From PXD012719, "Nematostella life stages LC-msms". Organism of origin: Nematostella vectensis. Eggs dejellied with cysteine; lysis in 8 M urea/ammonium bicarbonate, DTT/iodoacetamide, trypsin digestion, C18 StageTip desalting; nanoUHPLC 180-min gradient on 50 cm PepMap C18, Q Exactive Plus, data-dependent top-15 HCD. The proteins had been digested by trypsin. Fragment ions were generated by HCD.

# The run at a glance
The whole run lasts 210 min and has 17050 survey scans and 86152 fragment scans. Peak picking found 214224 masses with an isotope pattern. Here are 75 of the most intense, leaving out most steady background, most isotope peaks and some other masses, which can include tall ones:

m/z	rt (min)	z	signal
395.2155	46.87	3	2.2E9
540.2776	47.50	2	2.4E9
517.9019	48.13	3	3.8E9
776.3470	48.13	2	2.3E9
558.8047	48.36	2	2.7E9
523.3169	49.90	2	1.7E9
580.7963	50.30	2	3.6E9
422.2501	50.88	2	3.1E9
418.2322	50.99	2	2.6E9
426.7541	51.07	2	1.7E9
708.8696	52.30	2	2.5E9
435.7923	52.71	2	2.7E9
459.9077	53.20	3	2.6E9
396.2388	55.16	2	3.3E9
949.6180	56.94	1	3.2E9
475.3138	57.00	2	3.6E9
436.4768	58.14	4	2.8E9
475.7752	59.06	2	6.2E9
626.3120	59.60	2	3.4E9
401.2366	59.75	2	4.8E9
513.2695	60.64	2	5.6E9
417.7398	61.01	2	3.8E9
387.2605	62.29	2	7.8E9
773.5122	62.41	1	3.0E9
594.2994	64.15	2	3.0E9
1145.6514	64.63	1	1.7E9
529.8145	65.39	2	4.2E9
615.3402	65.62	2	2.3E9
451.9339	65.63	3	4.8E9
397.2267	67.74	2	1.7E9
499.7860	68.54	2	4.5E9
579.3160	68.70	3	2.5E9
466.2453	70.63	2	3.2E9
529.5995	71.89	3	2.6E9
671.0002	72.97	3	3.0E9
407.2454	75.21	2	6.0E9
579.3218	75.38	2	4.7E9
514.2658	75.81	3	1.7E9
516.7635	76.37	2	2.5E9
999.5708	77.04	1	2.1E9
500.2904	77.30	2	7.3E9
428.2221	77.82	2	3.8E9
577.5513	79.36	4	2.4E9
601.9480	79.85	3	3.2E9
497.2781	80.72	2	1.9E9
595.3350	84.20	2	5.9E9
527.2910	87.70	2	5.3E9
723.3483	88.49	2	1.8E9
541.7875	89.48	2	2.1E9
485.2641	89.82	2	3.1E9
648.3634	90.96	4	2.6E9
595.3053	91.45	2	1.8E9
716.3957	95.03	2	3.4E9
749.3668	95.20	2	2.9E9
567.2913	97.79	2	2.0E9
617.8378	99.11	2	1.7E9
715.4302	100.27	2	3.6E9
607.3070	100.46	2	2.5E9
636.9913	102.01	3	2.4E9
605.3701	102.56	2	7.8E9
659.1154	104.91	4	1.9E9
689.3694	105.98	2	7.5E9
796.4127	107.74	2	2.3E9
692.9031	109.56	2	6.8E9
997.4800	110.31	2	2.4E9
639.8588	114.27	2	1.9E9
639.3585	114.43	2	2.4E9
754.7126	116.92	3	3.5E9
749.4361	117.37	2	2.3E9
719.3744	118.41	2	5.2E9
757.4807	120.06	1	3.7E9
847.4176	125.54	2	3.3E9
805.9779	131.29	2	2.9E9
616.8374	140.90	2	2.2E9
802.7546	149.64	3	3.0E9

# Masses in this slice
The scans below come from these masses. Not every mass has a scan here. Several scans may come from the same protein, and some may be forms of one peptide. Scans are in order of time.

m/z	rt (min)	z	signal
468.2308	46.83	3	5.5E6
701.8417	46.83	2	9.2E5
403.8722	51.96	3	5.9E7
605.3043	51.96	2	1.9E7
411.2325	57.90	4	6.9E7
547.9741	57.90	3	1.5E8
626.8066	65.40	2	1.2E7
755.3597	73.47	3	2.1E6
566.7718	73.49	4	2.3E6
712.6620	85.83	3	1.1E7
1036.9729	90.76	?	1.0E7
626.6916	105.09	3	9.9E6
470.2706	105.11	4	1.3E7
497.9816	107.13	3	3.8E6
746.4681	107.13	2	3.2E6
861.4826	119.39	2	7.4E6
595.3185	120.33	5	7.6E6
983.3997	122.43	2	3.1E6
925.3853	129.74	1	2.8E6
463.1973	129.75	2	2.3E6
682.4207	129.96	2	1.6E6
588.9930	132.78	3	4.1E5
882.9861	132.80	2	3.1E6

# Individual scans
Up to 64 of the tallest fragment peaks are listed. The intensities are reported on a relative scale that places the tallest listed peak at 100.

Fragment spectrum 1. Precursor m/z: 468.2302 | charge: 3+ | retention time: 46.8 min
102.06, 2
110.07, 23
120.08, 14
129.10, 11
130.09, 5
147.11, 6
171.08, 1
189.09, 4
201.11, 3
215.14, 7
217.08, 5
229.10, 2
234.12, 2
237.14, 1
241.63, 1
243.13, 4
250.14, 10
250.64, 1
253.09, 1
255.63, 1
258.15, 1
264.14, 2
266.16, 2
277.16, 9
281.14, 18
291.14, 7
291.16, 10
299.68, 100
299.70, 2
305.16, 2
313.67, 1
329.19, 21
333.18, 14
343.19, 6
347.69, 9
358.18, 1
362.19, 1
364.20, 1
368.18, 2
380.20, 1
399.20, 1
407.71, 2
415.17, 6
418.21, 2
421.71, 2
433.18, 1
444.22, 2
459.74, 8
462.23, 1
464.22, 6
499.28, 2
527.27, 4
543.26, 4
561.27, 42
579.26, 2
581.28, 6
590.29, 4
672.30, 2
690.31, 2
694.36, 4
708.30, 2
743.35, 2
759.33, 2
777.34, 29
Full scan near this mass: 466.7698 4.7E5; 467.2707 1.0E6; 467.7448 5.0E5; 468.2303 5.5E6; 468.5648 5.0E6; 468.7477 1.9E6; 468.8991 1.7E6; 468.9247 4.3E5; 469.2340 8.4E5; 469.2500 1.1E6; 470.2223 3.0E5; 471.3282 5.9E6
Assignments:
imm. E: 102.06
imm. H: 110.07
imm. F: 120.08
y1-H2O: 129.10
y1-NH3: 130.09
y1: 147.11
internal-SE-CO: 189.09
internal-PM-CO: 201.11
internal-SE: 217.08
internal-PM: 229.10
b4-NH3²⁺: 255.63
y2-H2O: 258.15
b4²⁺: 264.14
b2: 266.16
y5²⁺: 281.14
b5-NH3²⁺: 305.16
b5²⁺: 313.67
y3: 333.18
b3-H2O: 362.19
b3: 380.20
internal-EPMG: 415.17
b7²⁺: 421.71
p-H2O³⁺: 462.23
y4: 464.22
a4: 499.28
b4: 527.27
y5-H2O: 543.26
y5: 561.27
y6-H2O: 672.30
y6: 690.31
y7-H2O: 759.33
y7: 777.34
Rank 1: HKNFVSEPMGEK [0.99]

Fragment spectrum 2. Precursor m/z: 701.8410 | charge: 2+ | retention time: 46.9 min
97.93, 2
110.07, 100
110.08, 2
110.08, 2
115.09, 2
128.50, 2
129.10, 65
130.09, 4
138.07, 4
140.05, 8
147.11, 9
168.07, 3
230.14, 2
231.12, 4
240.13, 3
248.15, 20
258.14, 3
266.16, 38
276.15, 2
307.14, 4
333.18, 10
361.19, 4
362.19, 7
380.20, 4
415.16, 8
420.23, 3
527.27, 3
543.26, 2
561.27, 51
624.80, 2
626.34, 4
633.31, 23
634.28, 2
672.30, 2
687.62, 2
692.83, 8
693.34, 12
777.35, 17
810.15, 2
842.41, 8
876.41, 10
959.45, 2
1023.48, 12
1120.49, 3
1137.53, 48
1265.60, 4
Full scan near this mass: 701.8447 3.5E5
The same neutral mass as scan 1, in a different charge state and at about the same time. Shared peaks include that scan's b2, b3, b4, y1, y3, y5 and y7.
Assignments:
imm. H: 110.07
y1-H2O: 129.10
y1-NH3: 130.09
y1: 147.11
b2-H2O: 248.15
y2-H2O: 258.14
b2: 266.16
y2: 276.15
y3: 333.18
internal-NFV: 361.19
b3-H2O: 362.19
b3: 380.20
internal-EPMG: 415.16
b4: 527.27
y5-H2O: 543.26
y5: 561.27
y11-NH3²⁺: 624.80
b5: 626.34
y11²⁺: 633.31
y6-H2O: 672.30
p-H2O²⁺: 692.83
p-NH3²⁺: 693.34
y7: 777.35
b7: 842.41
y8: 876.41
y9: 1023.48
y10-NH3: 1120.49
y10: 1137.53
Rank 1: HKNFVSEPMGEK [0.99]

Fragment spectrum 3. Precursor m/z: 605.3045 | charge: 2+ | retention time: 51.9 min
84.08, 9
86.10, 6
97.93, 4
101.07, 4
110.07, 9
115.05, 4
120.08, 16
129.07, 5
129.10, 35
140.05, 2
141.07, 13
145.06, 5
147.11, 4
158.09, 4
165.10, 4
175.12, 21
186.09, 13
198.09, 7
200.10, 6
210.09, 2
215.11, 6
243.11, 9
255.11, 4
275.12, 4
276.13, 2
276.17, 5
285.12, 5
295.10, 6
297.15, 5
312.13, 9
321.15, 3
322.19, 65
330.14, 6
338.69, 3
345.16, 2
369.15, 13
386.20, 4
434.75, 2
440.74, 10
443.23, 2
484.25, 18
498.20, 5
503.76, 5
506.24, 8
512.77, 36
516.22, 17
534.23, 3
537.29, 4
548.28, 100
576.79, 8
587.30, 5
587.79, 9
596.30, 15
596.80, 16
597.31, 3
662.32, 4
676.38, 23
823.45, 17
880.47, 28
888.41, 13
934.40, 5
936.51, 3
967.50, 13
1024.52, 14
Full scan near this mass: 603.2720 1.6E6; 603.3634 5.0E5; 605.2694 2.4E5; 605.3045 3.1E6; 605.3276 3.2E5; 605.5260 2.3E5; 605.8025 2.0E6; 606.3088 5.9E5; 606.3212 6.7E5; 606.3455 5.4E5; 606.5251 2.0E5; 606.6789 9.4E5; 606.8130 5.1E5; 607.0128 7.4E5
Assignments:
imm. K-NH3: 84.08
internal-GA-CO: 101.07
b2: 115.05
imm. F: 120.08
internal-GA: 129.07
internal-GS: 145.06
a3: 158.09
y1: 175.12
b3: 186.09
a4: 215.11
b4: 243.11
internal-FK: 276.17
b5-H2O: 312.13
y2: 322.19
b5: 330.14
b6-H2O: 369.15
y7²⁺: 440.74
y8²⁺: 484.25
y9-H2O²⁺: 503.76
a7: 506.24
y9²⁺: 512.77
b7-H2O: 516.22
b7: 534.23
y4: 548.28
y11²⁺: 576.79
p-H2O²⁺: 596.30
p-NH3²⁺: 596.80
b8: 662.32
y5: 676.38
y6: 823.45
y7: 880.47
b10: 888.41
y8: 967.50
y9: 1024.52
Rank 1: GGAGSGFKPEFR [0.99]

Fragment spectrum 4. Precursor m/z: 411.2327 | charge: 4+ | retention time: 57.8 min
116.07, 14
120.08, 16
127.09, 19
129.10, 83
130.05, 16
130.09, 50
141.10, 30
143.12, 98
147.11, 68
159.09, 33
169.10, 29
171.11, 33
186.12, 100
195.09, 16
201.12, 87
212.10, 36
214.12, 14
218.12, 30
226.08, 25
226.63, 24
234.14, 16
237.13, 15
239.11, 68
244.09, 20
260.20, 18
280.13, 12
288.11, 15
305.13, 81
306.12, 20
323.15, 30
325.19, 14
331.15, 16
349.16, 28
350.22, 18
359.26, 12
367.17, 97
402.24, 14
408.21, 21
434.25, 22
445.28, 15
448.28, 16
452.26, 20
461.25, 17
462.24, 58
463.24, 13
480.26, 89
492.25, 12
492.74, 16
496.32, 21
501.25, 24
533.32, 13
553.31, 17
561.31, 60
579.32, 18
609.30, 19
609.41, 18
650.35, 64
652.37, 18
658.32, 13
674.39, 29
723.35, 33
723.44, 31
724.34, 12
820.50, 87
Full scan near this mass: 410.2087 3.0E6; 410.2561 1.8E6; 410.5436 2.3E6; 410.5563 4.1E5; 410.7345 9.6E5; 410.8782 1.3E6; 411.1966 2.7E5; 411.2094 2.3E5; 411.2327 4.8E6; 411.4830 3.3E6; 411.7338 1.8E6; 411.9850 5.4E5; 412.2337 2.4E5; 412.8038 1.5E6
Assignments:
y1-H2O: 129.10
y1-NH3: 130.09
y1: 147.11
b2: 239.11
y2: 260.20
internal-PNL: 325.19
b3-H2O: 349.16
internal-LHV: 350.22
y3: 359.26
b3: 367.17
y7-NH3²⁺: 402.24
a4: 452.26
b4-H2O: 462.24
b4: 480.26
y4: 496.32
internal-PNLHV: 561.31
b5: 609.30
y5: 609.41
internal-PNLHVI: 674.39
b6: 723.35
y7: 820.50
Rank 1: HTQIENVPNLHVIK [0.99]

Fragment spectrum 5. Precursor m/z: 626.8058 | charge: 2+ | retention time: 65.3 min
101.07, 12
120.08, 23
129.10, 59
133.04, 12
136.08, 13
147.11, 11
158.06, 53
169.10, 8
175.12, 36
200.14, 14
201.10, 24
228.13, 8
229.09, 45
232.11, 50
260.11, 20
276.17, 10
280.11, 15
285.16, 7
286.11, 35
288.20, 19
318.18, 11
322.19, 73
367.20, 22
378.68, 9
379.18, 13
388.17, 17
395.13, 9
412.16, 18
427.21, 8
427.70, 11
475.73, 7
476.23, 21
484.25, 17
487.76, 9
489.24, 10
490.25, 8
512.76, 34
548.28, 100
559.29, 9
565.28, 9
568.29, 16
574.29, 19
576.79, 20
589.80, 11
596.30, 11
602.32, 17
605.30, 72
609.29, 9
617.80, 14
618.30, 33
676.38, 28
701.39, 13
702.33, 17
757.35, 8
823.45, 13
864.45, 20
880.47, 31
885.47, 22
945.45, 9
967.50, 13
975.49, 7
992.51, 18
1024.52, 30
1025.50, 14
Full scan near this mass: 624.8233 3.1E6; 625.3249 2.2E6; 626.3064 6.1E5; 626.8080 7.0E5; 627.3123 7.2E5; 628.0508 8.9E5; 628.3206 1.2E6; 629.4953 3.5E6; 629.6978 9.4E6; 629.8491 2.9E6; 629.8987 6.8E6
Relative to scan 3, this peptide measures about 43.00 Da heavier. The peaks in common include scan 3's y5, y6, y7, y8, y8²⁺, y9, y9²⁺ and y11²⁺. Shifted by that mass: scan 3's b2 to 158.06, b3 to 229.09, b4 to 286.11.
Assignments:
imm. F: 120.08
b2: 158.06
y1: 175.12
a3: 201.10
b3: 229.09
internal-FK: 276.17
b4: 286.11
y2: 322.19
b6-H2O: 412.16
y8²⁺: 484.25
y9²⁺: 512.76
y4: 548.28
y11²⁺: 576.79
p-H2O²⁺: 617.80
p-NH3²⁺: 618.30
y5: 676.38
y6: 823.45
y7: 880.47
y8: 967.50
y9: 1024.52
Rank 1: (carb)-GGAGSGFKPEFR [0.90]

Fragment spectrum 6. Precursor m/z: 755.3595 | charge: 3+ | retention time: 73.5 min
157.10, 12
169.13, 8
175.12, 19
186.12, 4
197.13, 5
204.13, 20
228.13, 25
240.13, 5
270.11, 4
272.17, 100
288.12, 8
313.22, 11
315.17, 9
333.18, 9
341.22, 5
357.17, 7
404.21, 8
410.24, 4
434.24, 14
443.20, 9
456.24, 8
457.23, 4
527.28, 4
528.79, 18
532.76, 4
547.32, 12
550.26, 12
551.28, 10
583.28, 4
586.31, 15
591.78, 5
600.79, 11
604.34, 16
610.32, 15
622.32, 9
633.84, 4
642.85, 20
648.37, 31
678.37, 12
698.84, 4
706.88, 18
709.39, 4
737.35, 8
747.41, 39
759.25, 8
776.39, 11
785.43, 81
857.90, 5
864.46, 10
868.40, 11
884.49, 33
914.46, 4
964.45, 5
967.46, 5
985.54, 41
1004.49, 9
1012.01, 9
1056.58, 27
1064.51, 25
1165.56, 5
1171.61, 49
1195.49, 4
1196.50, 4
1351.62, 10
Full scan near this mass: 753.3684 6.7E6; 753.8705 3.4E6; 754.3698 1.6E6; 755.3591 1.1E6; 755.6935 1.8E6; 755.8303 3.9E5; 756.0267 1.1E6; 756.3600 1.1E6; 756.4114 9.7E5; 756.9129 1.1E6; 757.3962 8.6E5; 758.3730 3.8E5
Assignments:
y2-H2O: 186.12
y2: 204.13
b2-H2O: 240.13
b3: 315.17
y3: 333.18
y4: 404.21
internal-PVMD: 443.20
b8²⁺: 457.23
y10²⁺: 532.76
b10²⁺: 550.26
y5: 551.28
y11²⁺: 583.28
b11-H2O²⁺: 591.78
b11²⁺: 600.79
y6: 622.32
b13²⁺: 698.84
y7: 737.35
b7: 776.39
y9: 967.46
y10: 1064.51
y11: 1165.56
y13: 1351.62
Rank 1: KEGNAIYHGETPVMDAFAEGK [0.99]

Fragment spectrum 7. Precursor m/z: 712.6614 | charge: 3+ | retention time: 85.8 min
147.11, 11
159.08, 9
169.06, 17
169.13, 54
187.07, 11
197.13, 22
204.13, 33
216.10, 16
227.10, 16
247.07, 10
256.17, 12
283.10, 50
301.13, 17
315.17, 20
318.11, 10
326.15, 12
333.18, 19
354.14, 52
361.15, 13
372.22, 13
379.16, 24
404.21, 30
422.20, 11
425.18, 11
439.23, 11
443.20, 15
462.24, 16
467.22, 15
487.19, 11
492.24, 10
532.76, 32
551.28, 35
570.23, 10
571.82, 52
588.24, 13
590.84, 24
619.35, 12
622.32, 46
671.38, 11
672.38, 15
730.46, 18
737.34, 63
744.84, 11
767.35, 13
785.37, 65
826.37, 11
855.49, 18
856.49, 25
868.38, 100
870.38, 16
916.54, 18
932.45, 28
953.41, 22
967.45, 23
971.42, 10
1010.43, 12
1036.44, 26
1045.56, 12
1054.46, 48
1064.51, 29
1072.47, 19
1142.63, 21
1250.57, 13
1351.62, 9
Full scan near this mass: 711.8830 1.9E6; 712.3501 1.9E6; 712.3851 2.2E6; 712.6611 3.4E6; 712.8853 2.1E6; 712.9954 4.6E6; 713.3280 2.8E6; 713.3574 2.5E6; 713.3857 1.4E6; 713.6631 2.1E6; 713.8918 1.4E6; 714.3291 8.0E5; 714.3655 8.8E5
Compared with scan 6, the neutral mass is about 128.09 Da lighter. Recurring here: scan 6's y4, y5, y6, y7, y9, y10, y10²⁺ and y13. Moved by the same mass: that scan's b3 to 187.07 (b2 here).
Assignments:
y1: 147.11
a2: 159.08
b2-H2O: 169.06
internal-PV-CO: 169.13
b2: 187.07
internal-PV: 197.13
y2: 204.13
internal-MD: 247.07
b3-H2O: 283.10
internal-YH: 301.13
y3-H2O: 315.17
internal-MDA: 318.11
y3: 333.18
b4-H2O: 354.14
y4: 404.21
internal-HGET: 425.18
internal-PVMD: 443.20
b5-H2O: 467.22
internal-YHGE: 487.19
y10²⁺: 532.76
y5: 551.28
y6: 622.32
y7: 737.34
y14²⁺: 744.84
b7-H2O: 767.35
y15²⁺: 826.37
y8: 868.38
b9-H2O: 953.41
y9: 967.45
b9: 971.42
b10-H2O: 1054.46
y10: 1064.51
b10: 1072.47
y13: 1351.62
Rank 1: EGNAIYHGETPVMDAFAEGK [0.99]

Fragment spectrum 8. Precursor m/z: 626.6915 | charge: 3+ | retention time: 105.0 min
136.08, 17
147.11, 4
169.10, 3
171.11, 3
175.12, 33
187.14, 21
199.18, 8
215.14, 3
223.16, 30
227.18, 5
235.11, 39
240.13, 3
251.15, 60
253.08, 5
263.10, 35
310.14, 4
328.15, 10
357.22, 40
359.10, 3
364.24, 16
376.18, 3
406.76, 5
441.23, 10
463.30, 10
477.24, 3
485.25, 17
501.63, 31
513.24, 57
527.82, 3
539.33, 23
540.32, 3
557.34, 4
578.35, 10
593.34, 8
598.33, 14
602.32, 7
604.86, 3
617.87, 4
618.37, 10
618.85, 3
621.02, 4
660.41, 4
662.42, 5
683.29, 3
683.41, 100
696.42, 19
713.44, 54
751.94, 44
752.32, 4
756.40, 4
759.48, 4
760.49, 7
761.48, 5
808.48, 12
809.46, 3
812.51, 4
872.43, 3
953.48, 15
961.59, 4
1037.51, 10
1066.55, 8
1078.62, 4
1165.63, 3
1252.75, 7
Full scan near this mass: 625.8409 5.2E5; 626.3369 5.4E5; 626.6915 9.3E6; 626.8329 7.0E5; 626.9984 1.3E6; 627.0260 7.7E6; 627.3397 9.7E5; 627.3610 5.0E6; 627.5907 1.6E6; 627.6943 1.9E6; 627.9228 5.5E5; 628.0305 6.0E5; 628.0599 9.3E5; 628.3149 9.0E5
Assignments:
internal-PA: 169.10
y1: 175.12
internal-TL-CO: 187.14
internal-TL: 215.14
internal-LH-CO: 223.16
a2: 235.11
internal-LH: 251.15
b2: 263.10
internal-PTE-H2O: 310.14
internal-PTE: 328.15
y6²⁺: 357.22
internal-LHL: 364.24
b3: 376.18
y7²⁺: 406.76
internal-LPTE: 441.23
y8²⁺: 463.30
b8²⁺: 477.24
a4: 485.25
y13³⁺: 501.63
b4: 513.24
y9²⁺: 527.82
y14³⁺: 539.33
y10²⁺: 578.35
y11-H2O²⁺: 617.87
y11-NH3²⁺: 618.37
p-NH3³⁺: 621.02
y12²⁺: 683.41
y6-NH3: 696.42
y6: 713.44
y13²⁺: 751.94
y14²⁺: 808.48
y7: 812.51
b8: 953.48
b9: 1066.55
b10: 1165.63
y11: 1252.75
Rank 1: DFLHLPTEIVPATLRR [0.99]

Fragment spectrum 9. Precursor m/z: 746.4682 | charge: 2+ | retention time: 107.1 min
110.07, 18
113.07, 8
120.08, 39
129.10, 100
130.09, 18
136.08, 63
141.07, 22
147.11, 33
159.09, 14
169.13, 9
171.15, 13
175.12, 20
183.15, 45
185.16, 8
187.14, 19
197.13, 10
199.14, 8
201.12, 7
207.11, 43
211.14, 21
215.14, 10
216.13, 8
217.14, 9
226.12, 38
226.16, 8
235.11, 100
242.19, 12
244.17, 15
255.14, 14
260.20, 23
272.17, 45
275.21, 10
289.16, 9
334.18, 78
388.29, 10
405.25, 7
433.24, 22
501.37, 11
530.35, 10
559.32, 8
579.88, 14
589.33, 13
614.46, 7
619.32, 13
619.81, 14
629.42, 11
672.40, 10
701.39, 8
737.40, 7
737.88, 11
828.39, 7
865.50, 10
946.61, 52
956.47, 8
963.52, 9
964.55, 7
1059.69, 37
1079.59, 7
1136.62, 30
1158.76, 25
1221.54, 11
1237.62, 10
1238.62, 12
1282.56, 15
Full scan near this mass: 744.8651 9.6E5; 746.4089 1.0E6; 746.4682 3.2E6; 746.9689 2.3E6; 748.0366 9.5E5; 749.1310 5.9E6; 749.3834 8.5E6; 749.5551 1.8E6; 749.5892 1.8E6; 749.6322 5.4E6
Assignments:
imm. F: 120.08
y1-H2O: 129.10
y1-NH3: 130.09
imm. Y: 136.08
y1: 147.11
internal-VV-CO: 171.15
internal-VV: 199.14
a2: 207.11
b2: 235.11
internal-LK: 242.19
y2: 275.21
b3: 334.18
y3: 388.29
a4: 405.25
b4: 433.24
y9²⁺: 530.35
y10²⁺: 579.88
y5: 614.46
y11²⁺: 629.42
y8: 946.61
y9: 1059.69
y10: 1158.76
Rank 1: AYVVLGQFLLLKK [0.99]

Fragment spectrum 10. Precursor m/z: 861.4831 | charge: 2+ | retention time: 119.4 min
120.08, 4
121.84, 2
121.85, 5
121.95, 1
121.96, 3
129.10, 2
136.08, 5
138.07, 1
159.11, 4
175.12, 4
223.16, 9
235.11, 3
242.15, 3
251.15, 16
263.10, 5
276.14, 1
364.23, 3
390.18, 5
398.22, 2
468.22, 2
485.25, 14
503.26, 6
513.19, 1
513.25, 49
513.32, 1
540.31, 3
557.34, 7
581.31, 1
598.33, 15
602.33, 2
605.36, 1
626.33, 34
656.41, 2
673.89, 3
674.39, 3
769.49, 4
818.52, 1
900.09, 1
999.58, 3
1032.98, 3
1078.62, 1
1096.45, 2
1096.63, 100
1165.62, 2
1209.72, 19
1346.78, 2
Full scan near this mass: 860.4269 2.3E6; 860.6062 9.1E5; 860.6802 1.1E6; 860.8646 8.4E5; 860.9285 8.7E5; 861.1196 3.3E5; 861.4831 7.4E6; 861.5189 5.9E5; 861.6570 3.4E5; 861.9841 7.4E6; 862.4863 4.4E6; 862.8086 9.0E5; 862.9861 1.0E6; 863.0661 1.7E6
Relative to scan 8, the neutral mass is about 156.10 Da lighter. The peaks in common include scan 8's b2, b4, b10 and y1. Moved by the same mass, divided by the ion's charge: that scan's y6 to 557.34 (y5 here), y7 to 656.41 (y6 here), y11 to 1096.63 (y10 here), y12²⁺ to 605.36 (y11²⁺ here), y13²⁺ to 673.89 (y12²⁺ here).
Assignments:
imm. F: 120.08
y1: 175.12
internal-LH-CO: 223.16
a2: 235.11
internal-LH: 251.15
b2: 263.10
internal-LHL: 364.23
internal-FLH: 398.22
a4: 485.25
b4: 513.25
y5-NH3: 540.31
y5: 557.34
a5: 598.33
y11²⁺: 605.36
b5: 626.33
y6: 656.41
y12²⁺: 673.89
y12²⁺+i: 674.39
y7: 769.49
y9: 999.58
y10-H2O: 1078.62
y10: 1096.63
b10: 1165.62
y11: 1209.72
y12: 1346.78
Rank 1: DFLHLPTEIVPATLR [0.99]

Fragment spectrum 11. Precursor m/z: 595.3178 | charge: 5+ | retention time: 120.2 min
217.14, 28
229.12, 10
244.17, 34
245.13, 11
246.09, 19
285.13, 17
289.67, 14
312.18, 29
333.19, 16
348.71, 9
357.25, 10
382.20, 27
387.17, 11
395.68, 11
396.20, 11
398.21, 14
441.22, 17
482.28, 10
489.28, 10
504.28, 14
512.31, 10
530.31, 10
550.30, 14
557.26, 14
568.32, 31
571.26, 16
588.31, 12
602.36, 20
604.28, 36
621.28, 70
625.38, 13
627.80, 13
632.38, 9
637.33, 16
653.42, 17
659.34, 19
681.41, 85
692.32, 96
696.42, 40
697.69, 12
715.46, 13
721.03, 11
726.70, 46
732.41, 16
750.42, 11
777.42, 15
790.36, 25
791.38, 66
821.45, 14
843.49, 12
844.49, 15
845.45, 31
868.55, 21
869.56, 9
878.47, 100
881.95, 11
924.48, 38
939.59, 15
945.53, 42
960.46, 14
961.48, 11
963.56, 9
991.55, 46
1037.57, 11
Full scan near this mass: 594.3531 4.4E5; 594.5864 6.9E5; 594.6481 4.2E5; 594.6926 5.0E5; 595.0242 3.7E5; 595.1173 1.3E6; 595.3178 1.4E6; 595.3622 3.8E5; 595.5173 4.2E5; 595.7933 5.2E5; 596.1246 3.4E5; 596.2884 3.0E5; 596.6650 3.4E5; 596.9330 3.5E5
Assignments:
b2: 285.13
b3: 398.21
b5: 568.32
y15³⁺: 588.31
y18³⁺: 659.34
b6: 681.41
y19³⁺: 697.69
y20³⁺: 726.70
y7: 777.42
y15²⁺: 881.95
y8: 924.48
y9: 1037.57
Rank 1: FHLLGLISDGGVHSHINHLFSMVEALK isolated at M+1 [0.90]

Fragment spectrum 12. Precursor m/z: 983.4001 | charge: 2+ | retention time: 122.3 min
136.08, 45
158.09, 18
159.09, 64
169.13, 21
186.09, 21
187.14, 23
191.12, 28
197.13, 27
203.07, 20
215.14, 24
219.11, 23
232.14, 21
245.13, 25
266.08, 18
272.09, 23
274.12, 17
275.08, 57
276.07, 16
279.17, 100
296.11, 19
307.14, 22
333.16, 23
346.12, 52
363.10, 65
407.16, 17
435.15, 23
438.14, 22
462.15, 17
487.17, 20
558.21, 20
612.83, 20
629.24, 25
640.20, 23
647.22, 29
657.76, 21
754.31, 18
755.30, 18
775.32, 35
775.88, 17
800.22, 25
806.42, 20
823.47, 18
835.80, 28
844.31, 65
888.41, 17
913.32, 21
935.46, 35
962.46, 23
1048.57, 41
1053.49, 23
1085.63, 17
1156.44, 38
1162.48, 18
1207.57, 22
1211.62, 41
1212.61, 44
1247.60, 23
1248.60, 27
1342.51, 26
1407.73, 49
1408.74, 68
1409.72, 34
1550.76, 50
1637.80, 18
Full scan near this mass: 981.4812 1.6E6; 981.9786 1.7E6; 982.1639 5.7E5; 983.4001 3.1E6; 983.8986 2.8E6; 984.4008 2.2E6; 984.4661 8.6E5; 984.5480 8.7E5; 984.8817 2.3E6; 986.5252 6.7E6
Assignments:
imm. Y: 136.08
imm. W: 159.09
b2: 203.07
y2: 279.17
internal-NAF: 333.16
internal-C(cam)NA: 346.12
b3: 363.10
internal-C(cam)YN: 438.14
internal-DWC(cam): 462.15
b5: 640.20
b6: 800.22
b13-NH3²⁺: 835.80
b13²⁺: 844.31
b7: 913.32
b9: 1156.44
b10: 1342.51
Rank 1: SDC(cam)YNC(cam)LKDWC(cam)NAFL [0.99]

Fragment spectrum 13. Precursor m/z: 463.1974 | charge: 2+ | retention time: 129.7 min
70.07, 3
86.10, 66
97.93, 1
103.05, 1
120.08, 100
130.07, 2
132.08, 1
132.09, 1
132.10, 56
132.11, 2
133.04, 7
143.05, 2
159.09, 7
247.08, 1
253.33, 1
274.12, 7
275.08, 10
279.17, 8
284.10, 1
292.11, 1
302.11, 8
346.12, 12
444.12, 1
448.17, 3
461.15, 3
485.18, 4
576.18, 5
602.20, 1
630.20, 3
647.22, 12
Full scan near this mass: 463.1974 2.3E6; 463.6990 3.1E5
Assignments:
imm. L/I: 86.10
imm. F: 120.08
y1: 132.10
imm. C(cam): 133.04
imm. W: 159.09
internal-C(cam)N-CO: 247.08
a2: 274.12
internal-C(cam)N: 275.08
y2: 279.17
b2-H2O: 284.10
b2: 302.11
internal-C(cam)NA: 346.12
b4: 576.18
b5-NH3: 630.20
b5: 647.22
Rank 1: DWC(cam)NAFL [0.98]

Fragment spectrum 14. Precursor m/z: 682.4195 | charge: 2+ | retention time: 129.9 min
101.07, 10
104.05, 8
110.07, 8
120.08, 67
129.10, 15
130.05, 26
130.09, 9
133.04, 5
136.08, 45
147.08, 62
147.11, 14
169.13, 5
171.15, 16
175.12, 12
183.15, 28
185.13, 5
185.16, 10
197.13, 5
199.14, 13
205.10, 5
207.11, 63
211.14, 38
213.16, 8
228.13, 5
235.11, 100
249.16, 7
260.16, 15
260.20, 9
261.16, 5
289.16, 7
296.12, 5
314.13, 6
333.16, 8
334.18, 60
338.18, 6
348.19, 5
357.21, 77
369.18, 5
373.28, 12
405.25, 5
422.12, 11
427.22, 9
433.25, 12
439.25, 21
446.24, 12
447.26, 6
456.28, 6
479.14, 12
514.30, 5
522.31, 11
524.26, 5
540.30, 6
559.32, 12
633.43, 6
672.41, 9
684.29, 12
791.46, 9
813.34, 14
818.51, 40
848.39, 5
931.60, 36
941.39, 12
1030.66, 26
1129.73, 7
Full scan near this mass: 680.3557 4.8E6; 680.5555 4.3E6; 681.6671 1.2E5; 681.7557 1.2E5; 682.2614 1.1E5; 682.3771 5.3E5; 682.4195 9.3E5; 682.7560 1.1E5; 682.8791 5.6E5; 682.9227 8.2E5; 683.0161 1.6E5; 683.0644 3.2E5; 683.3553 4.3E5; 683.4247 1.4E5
Relative to scan 9, this peptide measures about 128.10 Da lighter. Shared peaks include scan 9's b2, b3, b4 and y1. Moved by the same mass: that scan's y3 to 260.20 (y2 here), y8 to 818.51 (y7 here), y9 to 931.60 (y8 here), y10 to 1030.66 (y9 here).
Assignments:
imm. Q: 101.07
imm. F: 120.08
y1-H2O: 129.10
y1-NH3: 130.09
imm. Y: 136.08
y1: 147.11
internal-VV-CO: 171.15
internal-VL-CO: 185.16
internal-VV: 199.14
a2: 207.11
internal-VL: 213.16
b2: 235.11
y2: 260.20
internal-FL: 261.16
internal-GQF: 333.16
b3: 334.18
y3: 373.28
a4: 405.25
b4: 433.25
internal-LGQF: 446.24
y5: 633.43
y7: 818.51
y8: 931.60
y9: 1030.66
y10: 1129.73
Rank 1: AYVVLGQFLLLK [0.99]

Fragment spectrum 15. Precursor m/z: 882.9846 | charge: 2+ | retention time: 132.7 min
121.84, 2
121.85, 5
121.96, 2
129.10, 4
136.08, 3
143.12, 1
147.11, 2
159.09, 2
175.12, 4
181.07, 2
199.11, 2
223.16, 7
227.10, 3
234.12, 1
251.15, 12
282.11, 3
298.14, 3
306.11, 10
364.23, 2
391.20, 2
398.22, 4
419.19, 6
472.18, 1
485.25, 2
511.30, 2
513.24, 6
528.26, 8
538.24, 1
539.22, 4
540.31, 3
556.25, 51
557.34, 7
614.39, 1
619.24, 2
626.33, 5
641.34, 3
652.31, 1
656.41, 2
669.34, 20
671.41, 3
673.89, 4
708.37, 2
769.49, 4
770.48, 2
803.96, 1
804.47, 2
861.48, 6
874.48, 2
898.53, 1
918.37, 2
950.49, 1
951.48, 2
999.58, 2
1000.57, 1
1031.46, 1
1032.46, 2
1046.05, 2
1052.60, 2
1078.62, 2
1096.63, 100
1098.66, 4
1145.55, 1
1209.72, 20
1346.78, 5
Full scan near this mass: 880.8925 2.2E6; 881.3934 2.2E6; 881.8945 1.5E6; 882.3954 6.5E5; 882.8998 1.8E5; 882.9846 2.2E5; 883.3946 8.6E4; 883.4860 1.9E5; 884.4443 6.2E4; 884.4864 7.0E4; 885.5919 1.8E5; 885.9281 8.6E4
Relative to scan 10, the neutral mass is about 43.00 Da heavier. Recurring here: that scan's y5, y6, y7, y9, y10, y11, y12 and y12²⁺. Moved by the same mass: that scan's b2 to 306.11, b4 to 556.25, b5 to 669.34.
Assignments:
y1: 175.12
internal-PT: 199.11
internal-LH-CO: 223.16
internal-LH: 251.15
b2: 306.11
internal-LHL: 364.23
a3: 391.20
internal-FLH: 398.22
b3: 419.19
internal-FLHL: 511.30
a4: 528.26
b4-H2O: 538.24
y5-NH3: 540.31
b4: 556.25
y5: 557.34
a5: 641.34
y6: 656.41
b5: 669.34
y12²⁺: 673.89
y7: 769.49
y14²⁺: 803.96
y14²⁺+i: 804.47
y8: 898.53
y9: 999.58
y10-H2O: 1078.62
y10: 1096.63
y11: 1209.72
y12: 1346.78
Rank 1: (carb)-DFLHLPTEIVPATLR [0.85]

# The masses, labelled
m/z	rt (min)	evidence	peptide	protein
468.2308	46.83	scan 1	HKNFVSEPMGEK	Barrier-to-autointegration factor-like protein (A7S7R7)
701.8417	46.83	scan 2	HKNFVSEPMGEK	Barrier-to-autointegration factor-like protein (A7S7R7)
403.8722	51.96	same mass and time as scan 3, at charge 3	GGAGSGFKPEFR	Plectin/eS10 N-terminal domain-containing protein (A7RLM9)
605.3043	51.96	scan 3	GGAGSGFKPEFR	Plectin/eS10 N-terminal domain-containing protein (A7RLM9)
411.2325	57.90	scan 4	HTQIENVPNLHVIK	Plectin/eS10 N-terminal domain-containing protein (A7RLM9)
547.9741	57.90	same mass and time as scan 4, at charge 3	HTQIENVPNLHVIK	Plectin/eS10 N-terminal domain-containing protein (A7RLM9)
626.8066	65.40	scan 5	(carb)-GGAGSGFKPEFR	Plectin/eS10 N-terminal domain-containing protein (A7RLM9)
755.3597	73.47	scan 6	KEGNAIYHGETPVMDAFAEGK	2,3-bisphosphoglycerate-independent phosphoglycerate mutase (A7RZB7)
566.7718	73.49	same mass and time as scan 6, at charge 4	KEGNAIYHGETPVMDAFAEGK	2,3-bisphosphoglycerate-independent phosphoglycerate mutase (A7RZB7)
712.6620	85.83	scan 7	EGNAIYHGETPVMDAFAEGK	2,3-bisphosphoglycerate-independent phosphoglycerate mutase (A7RZB7)
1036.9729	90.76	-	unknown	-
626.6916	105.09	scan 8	DFLHLPTEIVPATLRR	Plectin/eS10 N-terminal domain-containing protein (A7RLM9)
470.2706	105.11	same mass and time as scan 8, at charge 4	DFLHLPTEIVPATLRR	Plectin/eS10 N-terminal domain-containing protein (A7RLM9)
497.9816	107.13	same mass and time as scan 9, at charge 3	AYVVLGQFLLLKK	Barrier-to-autointegration factor-like protein (A7S7R7)
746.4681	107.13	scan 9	AYVVLGQFLLLKK	Barrier-to-autointegration factor-like protein (A7S7R7)
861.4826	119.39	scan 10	DFLHLPTEIVPATLR	Plectin/eS10 N-terminal domain-containing protein (A7RLM9)
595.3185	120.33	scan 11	FHLLGLISDGGVHSHINHLFSMVEALK isolated at M+1	2,3-bisphosphoglycerate-independent phosphoglycerate mutase (A7RZB7)
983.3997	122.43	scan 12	SDC(cam)YNC(cam)LKDWC(cam)NAFL	Barrier-to-autointegration factor-like protein (A7S7R7)
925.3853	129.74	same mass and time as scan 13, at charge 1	DWC(cam)NAFL	Barrier-to-autointegration factor-like protein (A7S7R7)
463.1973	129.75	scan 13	DWC(cam)NAFL	Barrier-to-autointegration factor-like protein (A7S7R7)
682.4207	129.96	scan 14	AYVVLGQFLLLK	Barrier-to-autointegration factor-like protein (A7S7R7)
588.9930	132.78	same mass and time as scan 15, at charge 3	(carb)-DFLHLPTEIVPATLR	Plectin/eS10 N-terminal domain-containing protein (A7RLM9)
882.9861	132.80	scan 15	(carb)-DFLHLPTEIVPATLR	Plectin/eS10 N-terminal domain-containing protein (A7RLM9)

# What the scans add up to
- Scans 1, 2, 9, 12, 13 and 14: 5 peptides of Barrier-to-autointegration factor-like protein (NEMVEDRAFT_v1g167466, A7S7R7). These scans cover residues 8-19, 43-55 and 76-90 of its 90 residues.
- Scans 3, 4, 5, 8, 10 and 15: 4 peptides of Plectin/eS10 N-terminal domain-containing protein (NEMVEDRAFT_v1g239161, A7RLM9). These scans cover residues 32-45, 79-94 and 138-149 of its 166 residues.
- Scans 6, 7 and 11: 3 peptides of 2,3-bisphosphoglycerate-independent phosphoglycerate mutase (NEMVEDRAFT_v1g183697, A7RZB7). These scans cover residues 22-42 and 115-141 of its 515 residues.